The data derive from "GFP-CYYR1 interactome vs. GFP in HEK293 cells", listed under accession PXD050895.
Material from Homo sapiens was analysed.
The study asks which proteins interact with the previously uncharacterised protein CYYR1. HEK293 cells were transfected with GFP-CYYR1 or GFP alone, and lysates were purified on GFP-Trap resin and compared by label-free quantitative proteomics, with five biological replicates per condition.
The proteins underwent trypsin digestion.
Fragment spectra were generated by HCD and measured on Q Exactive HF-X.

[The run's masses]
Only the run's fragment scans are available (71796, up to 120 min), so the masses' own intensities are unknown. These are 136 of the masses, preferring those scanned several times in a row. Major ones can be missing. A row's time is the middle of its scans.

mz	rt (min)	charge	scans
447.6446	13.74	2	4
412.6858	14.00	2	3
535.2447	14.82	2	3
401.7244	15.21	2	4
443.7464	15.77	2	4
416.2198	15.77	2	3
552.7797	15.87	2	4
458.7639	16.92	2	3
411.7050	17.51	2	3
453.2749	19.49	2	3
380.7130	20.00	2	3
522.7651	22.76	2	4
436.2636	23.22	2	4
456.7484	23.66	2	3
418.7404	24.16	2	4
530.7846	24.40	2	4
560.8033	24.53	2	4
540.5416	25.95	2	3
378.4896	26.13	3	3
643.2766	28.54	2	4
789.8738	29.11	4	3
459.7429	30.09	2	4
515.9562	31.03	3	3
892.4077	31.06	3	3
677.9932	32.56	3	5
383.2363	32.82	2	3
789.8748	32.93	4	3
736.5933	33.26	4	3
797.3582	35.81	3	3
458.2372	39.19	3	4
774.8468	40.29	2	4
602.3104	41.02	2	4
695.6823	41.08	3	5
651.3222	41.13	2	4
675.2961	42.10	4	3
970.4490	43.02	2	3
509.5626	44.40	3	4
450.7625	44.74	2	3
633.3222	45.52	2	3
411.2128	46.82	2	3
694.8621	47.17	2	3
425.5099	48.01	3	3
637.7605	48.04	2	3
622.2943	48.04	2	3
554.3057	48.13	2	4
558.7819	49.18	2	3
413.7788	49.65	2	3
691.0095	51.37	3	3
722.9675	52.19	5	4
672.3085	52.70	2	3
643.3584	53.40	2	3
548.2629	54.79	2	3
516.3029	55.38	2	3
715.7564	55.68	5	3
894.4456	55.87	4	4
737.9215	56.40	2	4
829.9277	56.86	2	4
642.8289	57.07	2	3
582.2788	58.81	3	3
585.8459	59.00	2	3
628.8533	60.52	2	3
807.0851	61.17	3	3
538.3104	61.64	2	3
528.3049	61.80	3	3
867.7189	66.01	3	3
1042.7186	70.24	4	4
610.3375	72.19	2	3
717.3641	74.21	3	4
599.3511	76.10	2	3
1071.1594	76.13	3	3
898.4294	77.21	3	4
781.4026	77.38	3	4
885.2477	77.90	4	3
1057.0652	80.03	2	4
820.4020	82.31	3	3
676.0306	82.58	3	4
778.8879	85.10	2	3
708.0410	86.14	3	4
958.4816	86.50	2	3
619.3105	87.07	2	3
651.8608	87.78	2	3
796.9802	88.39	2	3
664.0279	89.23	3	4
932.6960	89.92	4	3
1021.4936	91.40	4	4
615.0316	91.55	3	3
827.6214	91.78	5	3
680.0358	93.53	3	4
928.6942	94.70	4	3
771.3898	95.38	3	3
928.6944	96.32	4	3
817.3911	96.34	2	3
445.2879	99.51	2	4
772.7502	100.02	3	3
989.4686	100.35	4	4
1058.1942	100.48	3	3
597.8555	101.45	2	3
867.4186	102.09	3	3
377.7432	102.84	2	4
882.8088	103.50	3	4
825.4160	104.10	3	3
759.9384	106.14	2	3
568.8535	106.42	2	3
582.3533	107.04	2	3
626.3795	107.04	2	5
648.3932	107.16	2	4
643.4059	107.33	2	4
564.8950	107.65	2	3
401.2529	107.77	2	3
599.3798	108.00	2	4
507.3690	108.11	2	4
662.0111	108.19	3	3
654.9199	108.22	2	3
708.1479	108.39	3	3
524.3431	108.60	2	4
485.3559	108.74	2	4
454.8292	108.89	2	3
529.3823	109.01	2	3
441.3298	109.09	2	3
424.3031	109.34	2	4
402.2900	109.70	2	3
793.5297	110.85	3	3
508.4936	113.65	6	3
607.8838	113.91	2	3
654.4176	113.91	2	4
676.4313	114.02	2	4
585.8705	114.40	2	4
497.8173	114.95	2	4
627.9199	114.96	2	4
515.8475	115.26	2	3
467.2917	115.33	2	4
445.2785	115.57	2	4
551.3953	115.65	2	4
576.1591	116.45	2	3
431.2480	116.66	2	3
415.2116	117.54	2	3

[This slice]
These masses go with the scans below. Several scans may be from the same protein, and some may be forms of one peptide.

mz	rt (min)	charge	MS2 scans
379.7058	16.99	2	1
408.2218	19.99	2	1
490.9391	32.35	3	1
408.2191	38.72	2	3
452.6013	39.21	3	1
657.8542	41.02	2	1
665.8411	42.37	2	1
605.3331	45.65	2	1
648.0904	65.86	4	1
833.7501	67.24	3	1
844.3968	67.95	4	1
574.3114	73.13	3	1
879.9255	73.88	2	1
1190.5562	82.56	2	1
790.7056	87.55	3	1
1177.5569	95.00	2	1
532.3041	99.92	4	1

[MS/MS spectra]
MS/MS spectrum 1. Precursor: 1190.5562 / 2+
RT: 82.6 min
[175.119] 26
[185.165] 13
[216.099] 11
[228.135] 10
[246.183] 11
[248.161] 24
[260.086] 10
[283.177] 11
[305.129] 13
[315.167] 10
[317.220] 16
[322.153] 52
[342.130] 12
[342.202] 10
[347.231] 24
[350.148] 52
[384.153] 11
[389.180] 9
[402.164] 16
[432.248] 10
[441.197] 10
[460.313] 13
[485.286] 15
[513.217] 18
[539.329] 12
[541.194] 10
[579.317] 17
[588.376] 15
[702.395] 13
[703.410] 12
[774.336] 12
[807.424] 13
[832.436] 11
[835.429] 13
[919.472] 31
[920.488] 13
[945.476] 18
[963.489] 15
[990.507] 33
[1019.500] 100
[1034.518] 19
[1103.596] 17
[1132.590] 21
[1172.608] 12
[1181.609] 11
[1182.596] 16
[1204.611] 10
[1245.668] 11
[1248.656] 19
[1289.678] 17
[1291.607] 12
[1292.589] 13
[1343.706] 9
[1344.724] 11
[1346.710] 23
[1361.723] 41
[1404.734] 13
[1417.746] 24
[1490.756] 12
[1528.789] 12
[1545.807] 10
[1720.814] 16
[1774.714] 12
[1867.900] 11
Marked peaks: 248.16 y2 | 347.23 y3 | 460.31 y4 | 588.38 y5 | 703.41 y6 | 832.44 y7 | 919.47 y8 | 990.51 y9 | 1103.60 y10 | 1289.68 y12 | 1490.76 y14 | 1720.81 y16 | 1867.90 y17 | 350.15 b2 | 513.22 b3 | 1172.61 y11-H2O | 1774.71 b15-H2O | 322.15 a2 | 541.19 internal-YFDD
Assignment: WYYFDDSNVSLASEDQIVTK (99%)

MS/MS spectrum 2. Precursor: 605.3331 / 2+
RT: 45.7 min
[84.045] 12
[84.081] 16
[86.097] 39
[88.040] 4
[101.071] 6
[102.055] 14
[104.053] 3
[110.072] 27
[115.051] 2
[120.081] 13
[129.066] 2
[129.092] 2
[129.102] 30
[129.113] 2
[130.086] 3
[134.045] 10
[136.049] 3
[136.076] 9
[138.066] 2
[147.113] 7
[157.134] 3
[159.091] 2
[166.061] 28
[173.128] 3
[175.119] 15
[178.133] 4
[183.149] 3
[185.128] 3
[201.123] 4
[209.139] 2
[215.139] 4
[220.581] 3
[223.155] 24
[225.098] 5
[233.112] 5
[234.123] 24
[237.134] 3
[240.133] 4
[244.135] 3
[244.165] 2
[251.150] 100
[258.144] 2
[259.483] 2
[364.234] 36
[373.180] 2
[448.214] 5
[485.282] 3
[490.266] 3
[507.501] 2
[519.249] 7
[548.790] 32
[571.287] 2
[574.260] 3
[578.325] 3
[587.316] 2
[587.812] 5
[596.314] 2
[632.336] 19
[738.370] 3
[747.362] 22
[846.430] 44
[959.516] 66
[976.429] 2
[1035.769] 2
Marked peaks: 175.12 y1 | 448.21 y4 | 519.25 y5 | 632.34 y6 | 747.36 y7 | 846.43 y8 | 959.52 y9 | 548.79 y10 2+ | 251.15 b2 | 364.23 b3 | 578.33 b5 | 373.18 y3-H2O | 223.16 a2 | 101.07 internal-AG-CO | 129.07 internal-AG | 157.13 internal-LA-CO | 185.13 internal-LA | 84.05 imm. E-H2O | 86.10 imm. L/I | 88.04 imm. D | 102.06 imm. E | 110.07 imm. H | 129.11 imm. R
Assignment: LHLVDLAGSER (98%)

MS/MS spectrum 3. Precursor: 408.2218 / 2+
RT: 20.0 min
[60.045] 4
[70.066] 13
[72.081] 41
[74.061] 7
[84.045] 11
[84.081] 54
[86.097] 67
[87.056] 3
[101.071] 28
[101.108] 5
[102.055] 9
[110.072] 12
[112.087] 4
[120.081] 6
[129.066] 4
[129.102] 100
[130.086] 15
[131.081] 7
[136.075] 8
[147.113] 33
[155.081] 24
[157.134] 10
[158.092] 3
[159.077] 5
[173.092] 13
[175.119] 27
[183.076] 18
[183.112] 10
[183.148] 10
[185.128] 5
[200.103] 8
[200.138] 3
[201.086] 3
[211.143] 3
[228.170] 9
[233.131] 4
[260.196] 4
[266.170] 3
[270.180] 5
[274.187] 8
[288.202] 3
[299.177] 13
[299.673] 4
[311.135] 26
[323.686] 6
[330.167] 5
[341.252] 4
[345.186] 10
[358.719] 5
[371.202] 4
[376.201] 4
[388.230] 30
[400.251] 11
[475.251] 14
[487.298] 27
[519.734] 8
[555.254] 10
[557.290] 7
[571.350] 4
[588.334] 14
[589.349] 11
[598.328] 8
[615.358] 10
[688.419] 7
Marked peaks: 175.12 y1 | 274.19 y2 | 388.23 y3 | 487.30 y4 | 615.36 y5 | 201.09 b2 | 158.09 y1-NH3 | 371.20 y3-NH3 | 598.33 y5-NH3 | 183.08 b2-H2O | 311.14 b3-H2O | 102.06 a1 | 173.09 a2 | 72.08 imm. V | 84.05 imm. E-H2O | 87.06 imm. N | 101.07 imm. Q | 112.09 imm. R-NH3
Assignment: EAQVNVR (99%)

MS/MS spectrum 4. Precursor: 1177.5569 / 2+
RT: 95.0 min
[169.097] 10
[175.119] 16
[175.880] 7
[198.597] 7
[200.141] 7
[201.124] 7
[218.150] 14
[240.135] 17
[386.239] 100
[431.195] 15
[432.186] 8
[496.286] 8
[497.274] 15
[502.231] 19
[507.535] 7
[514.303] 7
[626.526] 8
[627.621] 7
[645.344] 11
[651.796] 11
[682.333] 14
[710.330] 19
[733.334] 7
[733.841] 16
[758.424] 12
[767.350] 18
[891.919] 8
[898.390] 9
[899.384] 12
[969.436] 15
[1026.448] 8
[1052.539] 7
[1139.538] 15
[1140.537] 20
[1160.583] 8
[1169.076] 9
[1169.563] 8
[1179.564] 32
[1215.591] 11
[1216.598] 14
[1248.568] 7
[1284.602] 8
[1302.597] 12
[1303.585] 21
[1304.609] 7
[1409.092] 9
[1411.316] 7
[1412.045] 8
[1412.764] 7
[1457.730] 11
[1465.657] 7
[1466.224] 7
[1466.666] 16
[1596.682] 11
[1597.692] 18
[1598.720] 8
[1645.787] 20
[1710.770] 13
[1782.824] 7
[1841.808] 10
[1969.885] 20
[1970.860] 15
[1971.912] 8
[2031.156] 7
Marked peaks: 218.15 y2 | 386.24 y4 | 514.30 y5 | 645.34 y6 | 758.42 y7 | 1052.54 y9 | 1215.59 y10 | 431.20 b4 | 502.23 b5 | 710.33 b7 | 767.35 b8 | 898.39 b9 | 969.44 b10 | 1026.45 b11 | 1139.54 b12 | 1302.60 b13 | 651.80 b13 2+ | 1465.66 b14 | 733.33 b14 2+ | 1596.68 b15 | 200.14 y2-H2O | 201.12 y2-NH3 | 497.27 y5-NH3 | 1284.60 b13-H2O | 682.33 a7 | 169.10 internal-PA | 240.14 internal-PAA | 1140.54 b12 isotope | 1216.60 y10 isotope | 1597.69 b15 isotope
Assignment: (pyro)-QYVGAAHGMAGIYYMLMQPAAK (99%)

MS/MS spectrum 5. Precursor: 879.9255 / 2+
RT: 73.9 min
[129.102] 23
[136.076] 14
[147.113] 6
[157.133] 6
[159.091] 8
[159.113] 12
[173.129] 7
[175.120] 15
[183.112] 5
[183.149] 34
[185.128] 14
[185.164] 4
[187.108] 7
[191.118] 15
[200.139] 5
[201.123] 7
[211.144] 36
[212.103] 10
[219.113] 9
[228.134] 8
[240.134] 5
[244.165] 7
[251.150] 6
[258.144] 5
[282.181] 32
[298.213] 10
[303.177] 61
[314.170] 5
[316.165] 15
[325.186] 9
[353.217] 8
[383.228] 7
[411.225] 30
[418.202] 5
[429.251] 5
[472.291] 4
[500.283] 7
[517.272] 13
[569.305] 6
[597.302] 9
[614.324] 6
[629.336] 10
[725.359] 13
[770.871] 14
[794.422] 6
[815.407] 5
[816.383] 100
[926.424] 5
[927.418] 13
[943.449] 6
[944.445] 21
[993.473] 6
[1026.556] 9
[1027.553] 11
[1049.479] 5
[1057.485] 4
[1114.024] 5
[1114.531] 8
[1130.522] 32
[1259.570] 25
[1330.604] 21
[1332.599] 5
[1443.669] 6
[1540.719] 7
Marked peaks: 175.12 y1 | 303.18 y2 | 418.20 y3 | 517.27 y4 | 816.38 y7 | 944.45 y8 | 1130.52 y9 | 1259.57 y10 | 1330.60 y11 | 1443.67 y12 | 1540.72 y13 | 770.87 y13 2+ | 219.11 b2 | 316.17 b3 | 429.25 b4 | 500.28 b5 | 629.34 b6 | 815.41 b7 | 943.45 b8 | 927.42 y8-NH3 | 926.42 b8-NH3 | 191.12 a2 | 472.29 a5 | 157.13 internal-LA-CO | 183.15 internal-PL-CO | 185.13 internal-LA | 211.14 internal-PL | 282.18 internal-PLA | 314.17 internal-LAE | 411.23 internal-PLAE | 597.30 internal-PLAEW | 725.36 internal-PLAEWQ | 159.09 imm. W
Assignment: AFPLAEWQPSDVDQR (99%)

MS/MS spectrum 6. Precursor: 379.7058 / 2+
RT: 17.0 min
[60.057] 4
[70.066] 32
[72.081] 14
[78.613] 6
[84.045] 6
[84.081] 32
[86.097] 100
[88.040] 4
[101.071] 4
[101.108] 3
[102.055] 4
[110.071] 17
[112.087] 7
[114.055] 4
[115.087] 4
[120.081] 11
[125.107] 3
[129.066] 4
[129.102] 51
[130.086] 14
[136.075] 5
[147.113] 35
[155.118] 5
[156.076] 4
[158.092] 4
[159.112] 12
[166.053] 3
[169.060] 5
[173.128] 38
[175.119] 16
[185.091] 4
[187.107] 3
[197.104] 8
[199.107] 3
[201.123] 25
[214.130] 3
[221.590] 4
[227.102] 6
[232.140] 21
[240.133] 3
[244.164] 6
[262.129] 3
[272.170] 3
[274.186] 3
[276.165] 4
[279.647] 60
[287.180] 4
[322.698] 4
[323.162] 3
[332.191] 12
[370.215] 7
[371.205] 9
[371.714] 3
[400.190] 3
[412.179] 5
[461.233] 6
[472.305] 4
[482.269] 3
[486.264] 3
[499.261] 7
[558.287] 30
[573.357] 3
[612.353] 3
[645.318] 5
Marked peaks: 147.11 y1 | 332.19 y3 | 461.23 y4 | 558.29 y5 | 279.65 y5 2+ | 645.32 y6 | 323.16 y6 2+ | 201.12 b2 | 129.10 y1-H2O | 130.09 y1-NH3 | 173.13 a2 | 185.09 internal-SP | 199.11 internal-PE-CO | 227.10 internal-PE | 412.18 internal-PEGQ | 70.07 imm. P | 84.05 imm. E-H2O | 84.08 imm. K-NH3 | 86.10 imm. L/I | 101.07 imm. Q | 101.11 imm. K | 102.06 imm. E
Assignment: LSPEGQK (95%)

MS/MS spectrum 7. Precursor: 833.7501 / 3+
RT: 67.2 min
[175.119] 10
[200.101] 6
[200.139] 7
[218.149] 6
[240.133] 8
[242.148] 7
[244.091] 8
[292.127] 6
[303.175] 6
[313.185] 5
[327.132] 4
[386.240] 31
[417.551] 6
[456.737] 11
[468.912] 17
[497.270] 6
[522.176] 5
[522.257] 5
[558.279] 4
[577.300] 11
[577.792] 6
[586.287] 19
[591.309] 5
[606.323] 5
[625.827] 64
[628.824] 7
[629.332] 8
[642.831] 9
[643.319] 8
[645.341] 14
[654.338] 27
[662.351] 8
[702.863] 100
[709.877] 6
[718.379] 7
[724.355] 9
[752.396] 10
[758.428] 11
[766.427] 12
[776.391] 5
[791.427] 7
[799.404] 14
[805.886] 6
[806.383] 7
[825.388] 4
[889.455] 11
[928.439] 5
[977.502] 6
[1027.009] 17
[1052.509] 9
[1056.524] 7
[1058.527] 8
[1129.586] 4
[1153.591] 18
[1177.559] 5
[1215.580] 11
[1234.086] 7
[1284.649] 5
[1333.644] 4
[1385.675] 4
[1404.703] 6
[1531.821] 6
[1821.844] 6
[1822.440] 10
Compared with scan 4, the neutral mass is about 145.13 Da heavier. Recurring here: scan 4's y2, y4, y6, y7 and y10. Moved by the same mass, divided by the ion's charge: that scan's b12 to 1284.65 (b13 here), b13 2+ to 724.36 (b14 2+ here), b14 2+ to 805.89 (b15 2+ here).
Marked peaks: 218.15 y2 | 386.24 y4 | 645.34 y6 | 758.43 y7 | 889.46 y8 | 1052.51 y9 | 1215.58 y10 | 1385.68 y12 | 718.38 b7 | 456.74 b9 2+ | 522.26 b10 2+ | 586.29 b12 2+ | 1284.65 b13 | 642.83 b13 2+ | 724.36 b14 2+ | 805.89 b15 2+ | 200.14 y2-H2O | 497.27 y5-NH3 | 1177.56 y22-NH3 2+ | 240.13 b2-NH3 | 629.33 b6-H2O | 200.10 internal-GAA | 806.38 b15 2+ isotope
Assignment: KQYVGAAHGMAGIYYMLMQPAAK (99%)
Probably mixed in: LQAVHLEGEKEIAIYQDDLEGDAQVPGPPTGVHASEISR (5+), giving 175.12 y1 | 242.15 b2 | 313.19 b3 | 591.31 y5 | 799.40 y7 | 977.50 b9 | 1153.59 y11

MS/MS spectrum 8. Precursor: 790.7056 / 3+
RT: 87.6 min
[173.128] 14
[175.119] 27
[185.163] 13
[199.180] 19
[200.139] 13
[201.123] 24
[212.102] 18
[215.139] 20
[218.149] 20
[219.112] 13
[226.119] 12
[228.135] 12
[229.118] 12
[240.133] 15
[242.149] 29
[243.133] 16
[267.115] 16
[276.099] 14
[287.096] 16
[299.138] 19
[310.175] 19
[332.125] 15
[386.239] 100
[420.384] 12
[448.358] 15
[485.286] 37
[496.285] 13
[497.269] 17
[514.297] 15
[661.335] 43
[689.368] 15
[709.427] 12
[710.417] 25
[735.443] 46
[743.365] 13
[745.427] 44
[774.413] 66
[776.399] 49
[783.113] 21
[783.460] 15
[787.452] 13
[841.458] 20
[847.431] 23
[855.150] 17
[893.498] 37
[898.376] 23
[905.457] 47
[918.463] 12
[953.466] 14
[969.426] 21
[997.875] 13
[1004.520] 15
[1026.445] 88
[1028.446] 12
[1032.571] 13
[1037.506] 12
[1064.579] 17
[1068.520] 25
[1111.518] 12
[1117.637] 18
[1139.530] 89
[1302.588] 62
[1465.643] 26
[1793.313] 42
Relative to scan 4, this peptide measures about 16.00 Da heavier. Shared peaks include scan 4's b10, b11, b12, b13, b14, y2, y4 and y5. Shifted by that mass: scan 4's y6 to 661.34, y7 to 774.41, y9 to 1068.52.
Marked peaks: 218.15 y2 | 386.24 y4 | 514.30 y5 | 661.34 y6 | 774.41 y7 | 905.46 y8 | 1068.52 y9 | 898.38 b9 | 969.43 b10 | 1026.45 b11 | 1139.53 b12 | 1302.59 b13 | 1465.64 b14 | 200.14 y2-H2O | 201.12 y2-NH3 | 497.27 y5-NH3 | 710.42 y7-CH4SO | 841.46 y8-CH4SO | 1004.52 y9-CH4SO | 226.12 internal-QP | 228.14 internal-VGA | 240.13 internal-PAA | 242.15 internal-AGI | 276.10 internal-M(ox)Q
Assignment: (pyro)-QYVGAAHGMAGIYYMLM(ox)QPAAK (99%)

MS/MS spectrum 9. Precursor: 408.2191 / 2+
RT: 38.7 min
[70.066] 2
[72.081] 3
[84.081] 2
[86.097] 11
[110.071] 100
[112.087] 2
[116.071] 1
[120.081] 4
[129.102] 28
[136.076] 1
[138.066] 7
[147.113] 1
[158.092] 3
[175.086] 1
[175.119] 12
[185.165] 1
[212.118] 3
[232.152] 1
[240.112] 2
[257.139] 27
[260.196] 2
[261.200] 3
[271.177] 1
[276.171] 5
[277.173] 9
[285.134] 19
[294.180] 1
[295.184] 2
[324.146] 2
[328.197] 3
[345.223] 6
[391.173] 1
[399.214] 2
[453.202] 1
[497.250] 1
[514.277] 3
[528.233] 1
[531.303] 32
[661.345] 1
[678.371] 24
Marked peaks: 175.12 y1 | 345.22 y3 | 528.23 b5 | 158.09 y1-NH3 | 271.18 y2-NH3 | 328.20 y3-NH3 | 453.20 b4-H2O | 399.21 precursor-H2O 2+ | 70.07 imm. P | 86.10 imm. L/I | 112.09 imm. R-NH3
Assignment: RPNCGIR (90%)

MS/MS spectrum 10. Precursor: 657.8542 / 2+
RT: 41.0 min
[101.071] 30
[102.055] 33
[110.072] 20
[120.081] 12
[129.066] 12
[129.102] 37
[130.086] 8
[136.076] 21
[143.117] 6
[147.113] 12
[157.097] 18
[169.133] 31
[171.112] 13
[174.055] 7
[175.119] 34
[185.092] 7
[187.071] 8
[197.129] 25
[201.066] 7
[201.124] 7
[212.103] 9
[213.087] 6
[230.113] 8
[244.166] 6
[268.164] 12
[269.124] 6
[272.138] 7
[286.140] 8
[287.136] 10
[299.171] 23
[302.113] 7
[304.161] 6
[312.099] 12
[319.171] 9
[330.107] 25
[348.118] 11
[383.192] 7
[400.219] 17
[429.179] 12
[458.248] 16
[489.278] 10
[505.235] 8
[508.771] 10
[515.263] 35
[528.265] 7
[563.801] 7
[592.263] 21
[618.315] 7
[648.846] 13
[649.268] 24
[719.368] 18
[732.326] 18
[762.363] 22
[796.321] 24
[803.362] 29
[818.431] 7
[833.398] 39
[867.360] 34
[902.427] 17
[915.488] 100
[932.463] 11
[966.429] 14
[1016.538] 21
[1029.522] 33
Marked peaks: 175.12 y1 | 319.17 y3 | 489.28 y5 | 618.32 y6 | 719.37 y7 | 818.43 y8 | 915.49 y9 | 458.25 y9 2+ | 1016.54 y10 | 508.77 y10 2+ | 171.11 b2 | 299.17 b3 | 400.22 b4 | 563.80 y11-H2O 2+ | 383.19 b4-NH3 | 143.12 a2 | 648.85 precursor-H2O 2+ | 269.12 internal-GQT-H2O | 287.14 internal-GQT | 101.07 imm. Q | 102.06 imm. E
Assignment: LGQTPVTEAVSGR (99%)

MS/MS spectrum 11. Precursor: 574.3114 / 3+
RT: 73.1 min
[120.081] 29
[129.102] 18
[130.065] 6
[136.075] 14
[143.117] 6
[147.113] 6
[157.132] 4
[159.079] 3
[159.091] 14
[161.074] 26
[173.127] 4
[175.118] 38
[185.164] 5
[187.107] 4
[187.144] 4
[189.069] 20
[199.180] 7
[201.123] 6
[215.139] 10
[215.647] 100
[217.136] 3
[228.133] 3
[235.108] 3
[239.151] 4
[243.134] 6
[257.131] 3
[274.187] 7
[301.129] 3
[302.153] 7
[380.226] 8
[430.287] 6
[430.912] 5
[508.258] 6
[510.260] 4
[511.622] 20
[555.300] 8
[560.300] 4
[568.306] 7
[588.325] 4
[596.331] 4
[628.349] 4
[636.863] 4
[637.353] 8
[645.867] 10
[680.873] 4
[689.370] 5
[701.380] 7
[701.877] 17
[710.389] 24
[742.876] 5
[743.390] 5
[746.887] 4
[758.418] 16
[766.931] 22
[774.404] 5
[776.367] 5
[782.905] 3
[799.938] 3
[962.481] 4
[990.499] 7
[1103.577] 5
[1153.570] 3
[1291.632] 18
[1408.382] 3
Marked peaks: 175.12 y1 | 430.29 y3 | 215.65 y3 2+ | 380.23 y6 2+ | 596.33 y9 2+ | 645.87 y10 2+ | 710.39 y11 2+ | 766.93 y12 2+ | 511.62 y12 3+ | 555.30 y13 3+ | 189.07 b2 | 302.15 b3 | 962.48 b8 | 1291.63 b11 | 628.35 y5-H2O | 636.86 y10-H2O 2+ | 637.35 y10-NH3 2+ | 701.38 y11-H2O 2+ | 701.88 y11-NH3 2+ | 758.42 y12-NH3 2+ | 161.07 a2 | 568.31 precursor-H2O 3+ | 187.14 internal-LT-CO | 215.14 internal-LT | 243.13 internal-LE | 120.08 imm. F
Assignment: GMLEVFRELTDVRR (99%)

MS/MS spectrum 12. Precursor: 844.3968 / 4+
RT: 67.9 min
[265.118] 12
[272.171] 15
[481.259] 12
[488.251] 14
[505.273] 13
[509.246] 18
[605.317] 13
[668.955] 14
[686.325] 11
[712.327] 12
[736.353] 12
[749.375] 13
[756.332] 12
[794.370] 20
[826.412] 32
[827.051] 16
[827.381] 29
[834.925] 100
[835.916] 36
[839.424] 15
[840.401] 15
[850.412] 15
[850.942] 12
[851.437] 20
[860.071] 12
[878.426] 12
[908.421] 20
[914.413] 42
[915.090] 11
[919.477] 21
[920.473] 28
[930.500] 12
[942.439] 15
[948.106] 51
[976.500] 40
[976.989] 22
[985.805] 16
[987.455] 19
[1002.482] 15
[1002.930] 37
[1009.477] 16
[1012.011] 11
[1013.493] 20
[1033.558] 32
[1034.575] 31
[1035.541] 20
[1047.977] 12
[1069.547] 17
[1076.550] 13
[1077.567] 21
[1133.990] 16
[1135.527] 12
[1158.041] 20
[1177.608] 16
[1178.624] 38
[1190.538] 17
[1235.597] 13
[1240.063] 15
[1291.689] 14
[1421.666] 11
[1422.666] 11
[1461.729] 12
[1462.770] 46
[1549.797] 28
Marked peaks: 605.32 y4 | 736.35 y5 | 850.41 y6 | 987.46 y7 | 686.33 y11 2+ | 1047.98 y17 2+ | 1133.99 y19 2+ | 756.33 y19 3+ | 1190.54 y20 2+ | 1240.06 y21 2+ | 827.05 y21 3+ | 860.07 y22 3+ | 914.41 y23 3+ | 1421.67 y24 2+ | 948.11 y24 3+ | 985.81 y25 3+ | 1002.48 b18 2+ | 878.43 b8-H2O | 827.38 y21 3+ isotope
Assignment: FGTNITYVVIGDGRDEEHAANQHNMPFWR (90%)

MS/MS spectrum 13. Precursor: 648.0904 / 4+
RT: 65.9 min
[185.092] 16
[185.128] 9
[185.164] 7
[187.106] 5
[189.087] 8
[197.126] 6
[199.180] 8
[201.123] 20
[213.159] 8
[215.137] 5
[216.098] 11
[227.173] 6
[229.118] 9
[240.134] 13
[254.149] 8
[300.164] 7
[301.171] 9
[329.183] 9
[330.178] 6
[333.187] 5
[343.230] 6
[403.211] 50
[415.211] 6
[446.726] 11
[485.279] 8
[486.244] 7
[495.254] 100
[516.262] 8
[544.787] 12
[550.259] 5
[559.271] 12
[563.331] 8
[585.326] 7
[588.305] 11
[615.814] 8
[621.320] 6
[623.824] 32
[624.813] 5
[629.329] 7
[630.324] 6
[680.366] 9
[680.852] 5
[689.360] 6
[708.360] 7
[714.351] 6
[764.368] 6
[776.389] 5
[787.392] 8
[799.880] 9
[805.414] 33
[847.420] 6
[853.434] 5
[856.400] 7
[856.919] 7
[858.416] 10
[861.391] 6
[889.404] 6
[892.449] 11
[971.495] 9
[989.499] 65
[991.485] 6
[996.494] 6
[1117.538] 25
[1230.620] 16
Marked peaks: 708.36 y7 | 805.41 y8 | 403.21 y8 2+ | 892.45 y9 | 446.73 y9 2+ | 989.50 y10 | 495.25 y10 2+ | 544.79 y11 2+ | 588.31 y12 2+ | 623.82 y13 2+ | 680.37 y14 2+ | 189.09 b2 | 1117.54 b10 | 559.27 b10 2+ | 1230.62 b11 | 615.81 b11 2+ | 971.50 y10-H2O | 486.24 y10-H2O 2+ | 550.26 b10-H2O 2+ | 185.09 internal-PS | 185.13 internal-LA | 187.11 internal-SV | 197.13 internal-VP | 199.18 internal-LL-CO | 201.12 internal-DL-CO | 215.14 internal-TL | 216.10 internal-NT | 227.17 internal-LL | 229.12 internal-DL | 329.18 internal-NTL
Assignment: TSNTLEKDLDLLASVPSPSSSGSRK (90%)

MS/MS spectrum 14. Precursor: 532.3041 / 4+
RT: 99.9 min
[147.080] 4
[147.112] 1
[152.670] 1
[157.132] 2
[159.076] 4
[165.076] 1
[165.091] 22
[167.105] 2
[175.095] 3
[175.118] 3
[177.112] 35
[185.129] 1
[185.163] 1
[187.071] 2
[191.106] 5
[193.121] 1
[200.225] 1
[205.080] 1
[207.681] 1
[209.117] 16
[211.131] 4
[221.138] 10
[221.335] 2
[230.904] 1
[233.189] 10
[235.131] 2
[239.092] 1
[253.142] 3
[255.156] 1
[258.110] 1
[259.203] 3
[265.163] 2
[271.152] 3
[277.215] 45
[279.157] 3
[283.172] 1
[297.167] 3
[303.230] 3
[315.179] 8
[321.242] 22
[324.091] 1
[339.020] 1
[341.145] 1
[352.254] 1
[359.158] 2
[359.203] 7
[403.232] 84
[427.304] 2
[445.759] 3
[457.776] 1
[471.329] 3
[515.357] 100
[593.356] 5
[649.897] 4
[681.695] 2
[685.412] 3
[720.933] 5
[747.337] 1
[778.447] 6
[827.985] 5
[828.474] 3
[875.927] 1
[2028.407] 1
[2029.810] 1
Marked peaks: 175.12 y1 | 457.78 y7 2+ | 593.36 y10 2+ | 649.90 y11 2+ | 685.41 y12 2+ | 720.93 y13 2+ | 778.45 y14 2+ | 827.99 y15 2+ | 159.08 b2 | 359.16 b4 | 341.15 b4-H2O
Assignment: TGEAIVDAALSALRQLVKDR (90%)

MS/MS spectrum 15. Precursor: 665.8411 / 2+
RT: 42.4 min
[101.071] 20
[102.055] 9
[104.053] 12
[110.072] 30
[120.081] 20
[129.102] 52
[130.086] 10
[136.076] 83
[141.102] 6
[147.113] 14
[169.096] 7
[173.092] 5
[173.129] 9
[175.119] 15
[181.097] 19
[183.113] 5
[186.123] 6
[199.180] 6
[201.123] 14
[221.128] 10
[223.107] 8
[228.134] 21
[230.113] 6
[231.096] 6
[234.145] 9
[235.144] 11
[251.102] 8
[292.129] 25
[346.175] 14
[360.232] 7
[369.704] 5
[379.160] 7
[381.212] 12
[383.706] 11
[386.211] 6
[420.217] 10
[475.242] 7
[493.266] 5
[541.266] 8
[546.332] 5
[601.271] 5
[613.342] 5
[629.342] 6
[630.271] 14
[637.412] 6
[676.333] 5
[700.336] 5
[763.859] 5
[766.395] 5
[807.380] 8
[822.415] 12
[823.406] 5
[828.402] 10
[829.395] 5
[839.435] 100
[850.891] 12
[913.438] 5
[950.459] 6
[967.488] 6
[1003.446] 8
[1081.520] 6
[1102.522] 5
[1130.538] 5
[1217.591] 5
Marked peaks: 230.11 y2 | 386.21 y3 | 613.34 y5 | 839.44 y7 | 420.22 y7 2+ | 967.49 y8 | 1130.54 y9 | 1217.59 y10 | 201.12 b2 | 822.42 y7-NH3 | 950.46 y8-NH3 | 475.24 y8-H2O 2+ | 183.11 b2-H2O | 346.18 b3-H2O | 700.34 b6-H2O | 173.13 a2 | 379.16 internal-SYQ | 101.07 imm. Q | 102.06 imm. E | 136.08 imm. Y
Assignment: ISYQPENIRPN (99%)

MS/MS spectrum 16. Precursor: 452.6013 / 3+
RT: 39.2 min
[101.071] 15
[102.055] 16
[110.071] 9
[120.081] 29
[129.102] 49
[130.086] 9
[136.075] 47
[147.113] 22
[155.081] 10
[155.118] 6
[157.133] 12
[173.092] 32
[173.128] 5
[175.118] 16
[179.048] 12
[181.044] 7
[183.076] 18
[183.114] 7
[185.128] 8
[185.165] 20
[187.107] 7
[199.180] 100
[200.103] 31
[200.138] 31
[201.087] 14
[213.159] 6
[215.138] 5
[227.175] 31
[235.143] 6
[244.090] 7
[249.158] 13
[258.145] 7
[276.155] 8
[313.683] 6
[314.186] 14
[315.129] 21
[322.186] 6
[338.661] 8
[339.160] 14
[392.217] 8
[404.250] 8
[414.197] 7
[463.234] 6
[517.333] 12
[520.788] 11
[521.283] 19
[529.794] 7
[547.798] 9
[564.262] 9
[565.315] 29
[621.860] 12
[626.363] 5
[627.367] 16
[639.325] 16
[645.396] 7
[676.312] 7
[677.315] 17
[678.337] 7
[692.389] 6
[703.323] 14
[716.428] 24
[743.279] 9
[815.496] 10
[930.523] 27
Marked peaks: 147.11 y1 | 276.16 y2 | 404.25 y3 | 517.33 y4 | 645.40 y5 | 716.43 y6 | 815.50 y7 | 930.52 y8 | 529.79 y9 2+ | 565.32 y10 2+ | 621.86 y11 2+ | 227.18 b2 | 129.10 y1-H2O | 130.09 y1-NH3 | 258.15 y2-H2O | 520.79 y9-H2O 2+ | 521.28 y9-NH3 2+ | 199.18 a2 | 315.13 internal-AQD | 414.20 internal-AQDV | 101.07 imm. Q | 102.06 imm. E
Assignment: ILAQDVAQLKEK (99%)

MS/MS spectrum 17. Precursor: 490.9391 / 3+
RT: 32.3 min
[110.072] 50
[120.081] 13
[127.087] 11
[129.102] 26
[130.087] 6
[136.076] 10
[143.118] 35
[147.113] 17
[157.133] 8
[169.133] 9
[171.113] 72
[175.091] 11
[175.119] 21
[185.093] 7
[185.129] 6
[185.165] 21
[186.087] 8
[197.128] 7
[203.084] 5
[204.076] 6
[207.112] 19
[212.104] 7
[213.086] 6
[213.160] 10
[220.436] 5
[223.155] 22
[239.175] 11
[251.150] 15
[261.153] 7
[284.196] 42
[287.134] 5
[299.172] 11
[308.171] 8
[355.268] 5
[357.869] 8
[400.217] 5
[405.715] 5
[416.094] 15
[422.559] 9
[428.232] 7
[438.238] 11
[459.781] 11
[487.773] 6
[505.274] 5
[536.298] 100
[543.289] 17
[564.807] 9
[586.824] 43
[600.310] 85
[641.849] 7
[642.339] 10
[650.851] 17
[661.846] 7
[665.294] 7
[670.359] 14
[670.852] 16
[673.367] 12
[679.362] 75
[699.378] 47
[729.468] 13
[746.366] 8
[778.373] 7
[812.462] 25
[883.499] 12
Compared with scan 10, this peptide measures about 156.10 Da heavier. Recurring here: that scan's b2, b3, b4 and y1. Moved by the same mass, divided by the ion's charge: scan 10's y9 2+ to 536.30 (y10 2+ here), y10 2+ to 586.82 (y11 2+ here).
Marked peaks: 175.12 y1 | 438.24 y8 2+ | 487.77 y9 2+ | 536.30 y10 2+ | 586.82 y11 2+ | 650.85 y12 2+ | 679.36 y13 2+ | 171.11 b2 | 299.17 b3 | 400.22 b4 | 641.85 y12-H2O 2+ | 642.34 y12-NH3 2+ | 670.36 y13-H2O 2+ | 670.85 y13-NH3 2+ | 143.12 a2 | 287.13 internal-GQT
Assignment: LGQTPVTEAVSGRR (99%)

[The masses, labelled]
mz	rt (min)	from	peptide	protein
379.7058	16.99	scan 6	LSPEGQK	TRIM5
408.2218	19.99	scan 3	EAQVNVR	THRAP3
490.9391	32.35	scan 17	LGQTPVTEAVSGRR	DPH2
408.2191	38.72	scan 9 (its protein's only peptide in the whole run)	RPNCGIR	ZNF747 (or a close relative) (rests on one peptide)
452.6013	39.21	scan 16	ILAQDVAQLKEK	KIF4A
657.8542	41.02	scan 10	LGQTPVTEAVSGR	DPH2
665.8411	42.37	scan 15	ISYQPENIRPN	TRIM5
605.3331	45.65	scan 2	LHLVDLAGSER	KIF4A (or a close relative)
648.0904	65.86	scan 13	TSNTLEKDLDLLASVPSPSSSGSRK	SMAP2
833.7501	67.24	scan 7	KQYVGAAHGMAGIYYMLMQPAAK	LANCL2
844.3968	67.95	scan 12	FGTNITYVVIGDGRDEEHAANQHNMPFWR	a variant or close relative of EYA4
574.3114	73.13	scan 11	GMLEVFRELTDVRR	TRIM5
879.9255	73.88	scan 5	AFPLAEWQPSDVDQR	METTL26
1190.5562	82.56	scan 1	WYYFDDSNVSLASEDQIVTK	USP4
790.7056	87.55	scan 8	(pyro)-QYVGAAHGMAGIYYMLM(ox)QPAAK	LANCL2
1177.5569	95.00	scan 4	(pyro)-QYVGAAHGMAGIYYMLMQPAAK	LANCL2
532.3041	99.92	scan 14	TGEAIVDAALSALRQLVKDR	PDIA6

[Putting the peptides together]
- Scans 2 and 16: 2 peptides of Chromosome-associated kinesin KIF4A (KIF4A, O95239). These scans cover residues 236-246 and 773-784 of its 1232 residues. 1 of the peptides could also come from a close relative.
- Scans 4, 7 and 8: 2 peptides of LanC-like protein 2 (LANCL2, Q9NS86). These scans cover residues 257-279 of its 450 residues.
- Scans 6, 11 and 15: 3 peptides of Tripartite motif-containing protein 5 (TRIM5, Q9C035). These scans cover residues 60-70, 85-91 and 283-296 of its 493 residues.
- Scans 10 and 17: 2 peptides of 2-(3-amino-3-carboxypropyl)histidine synthase subunit 2 (DPH2, Q9BQC3). These scans cover residues 464-477 of its 489 residues.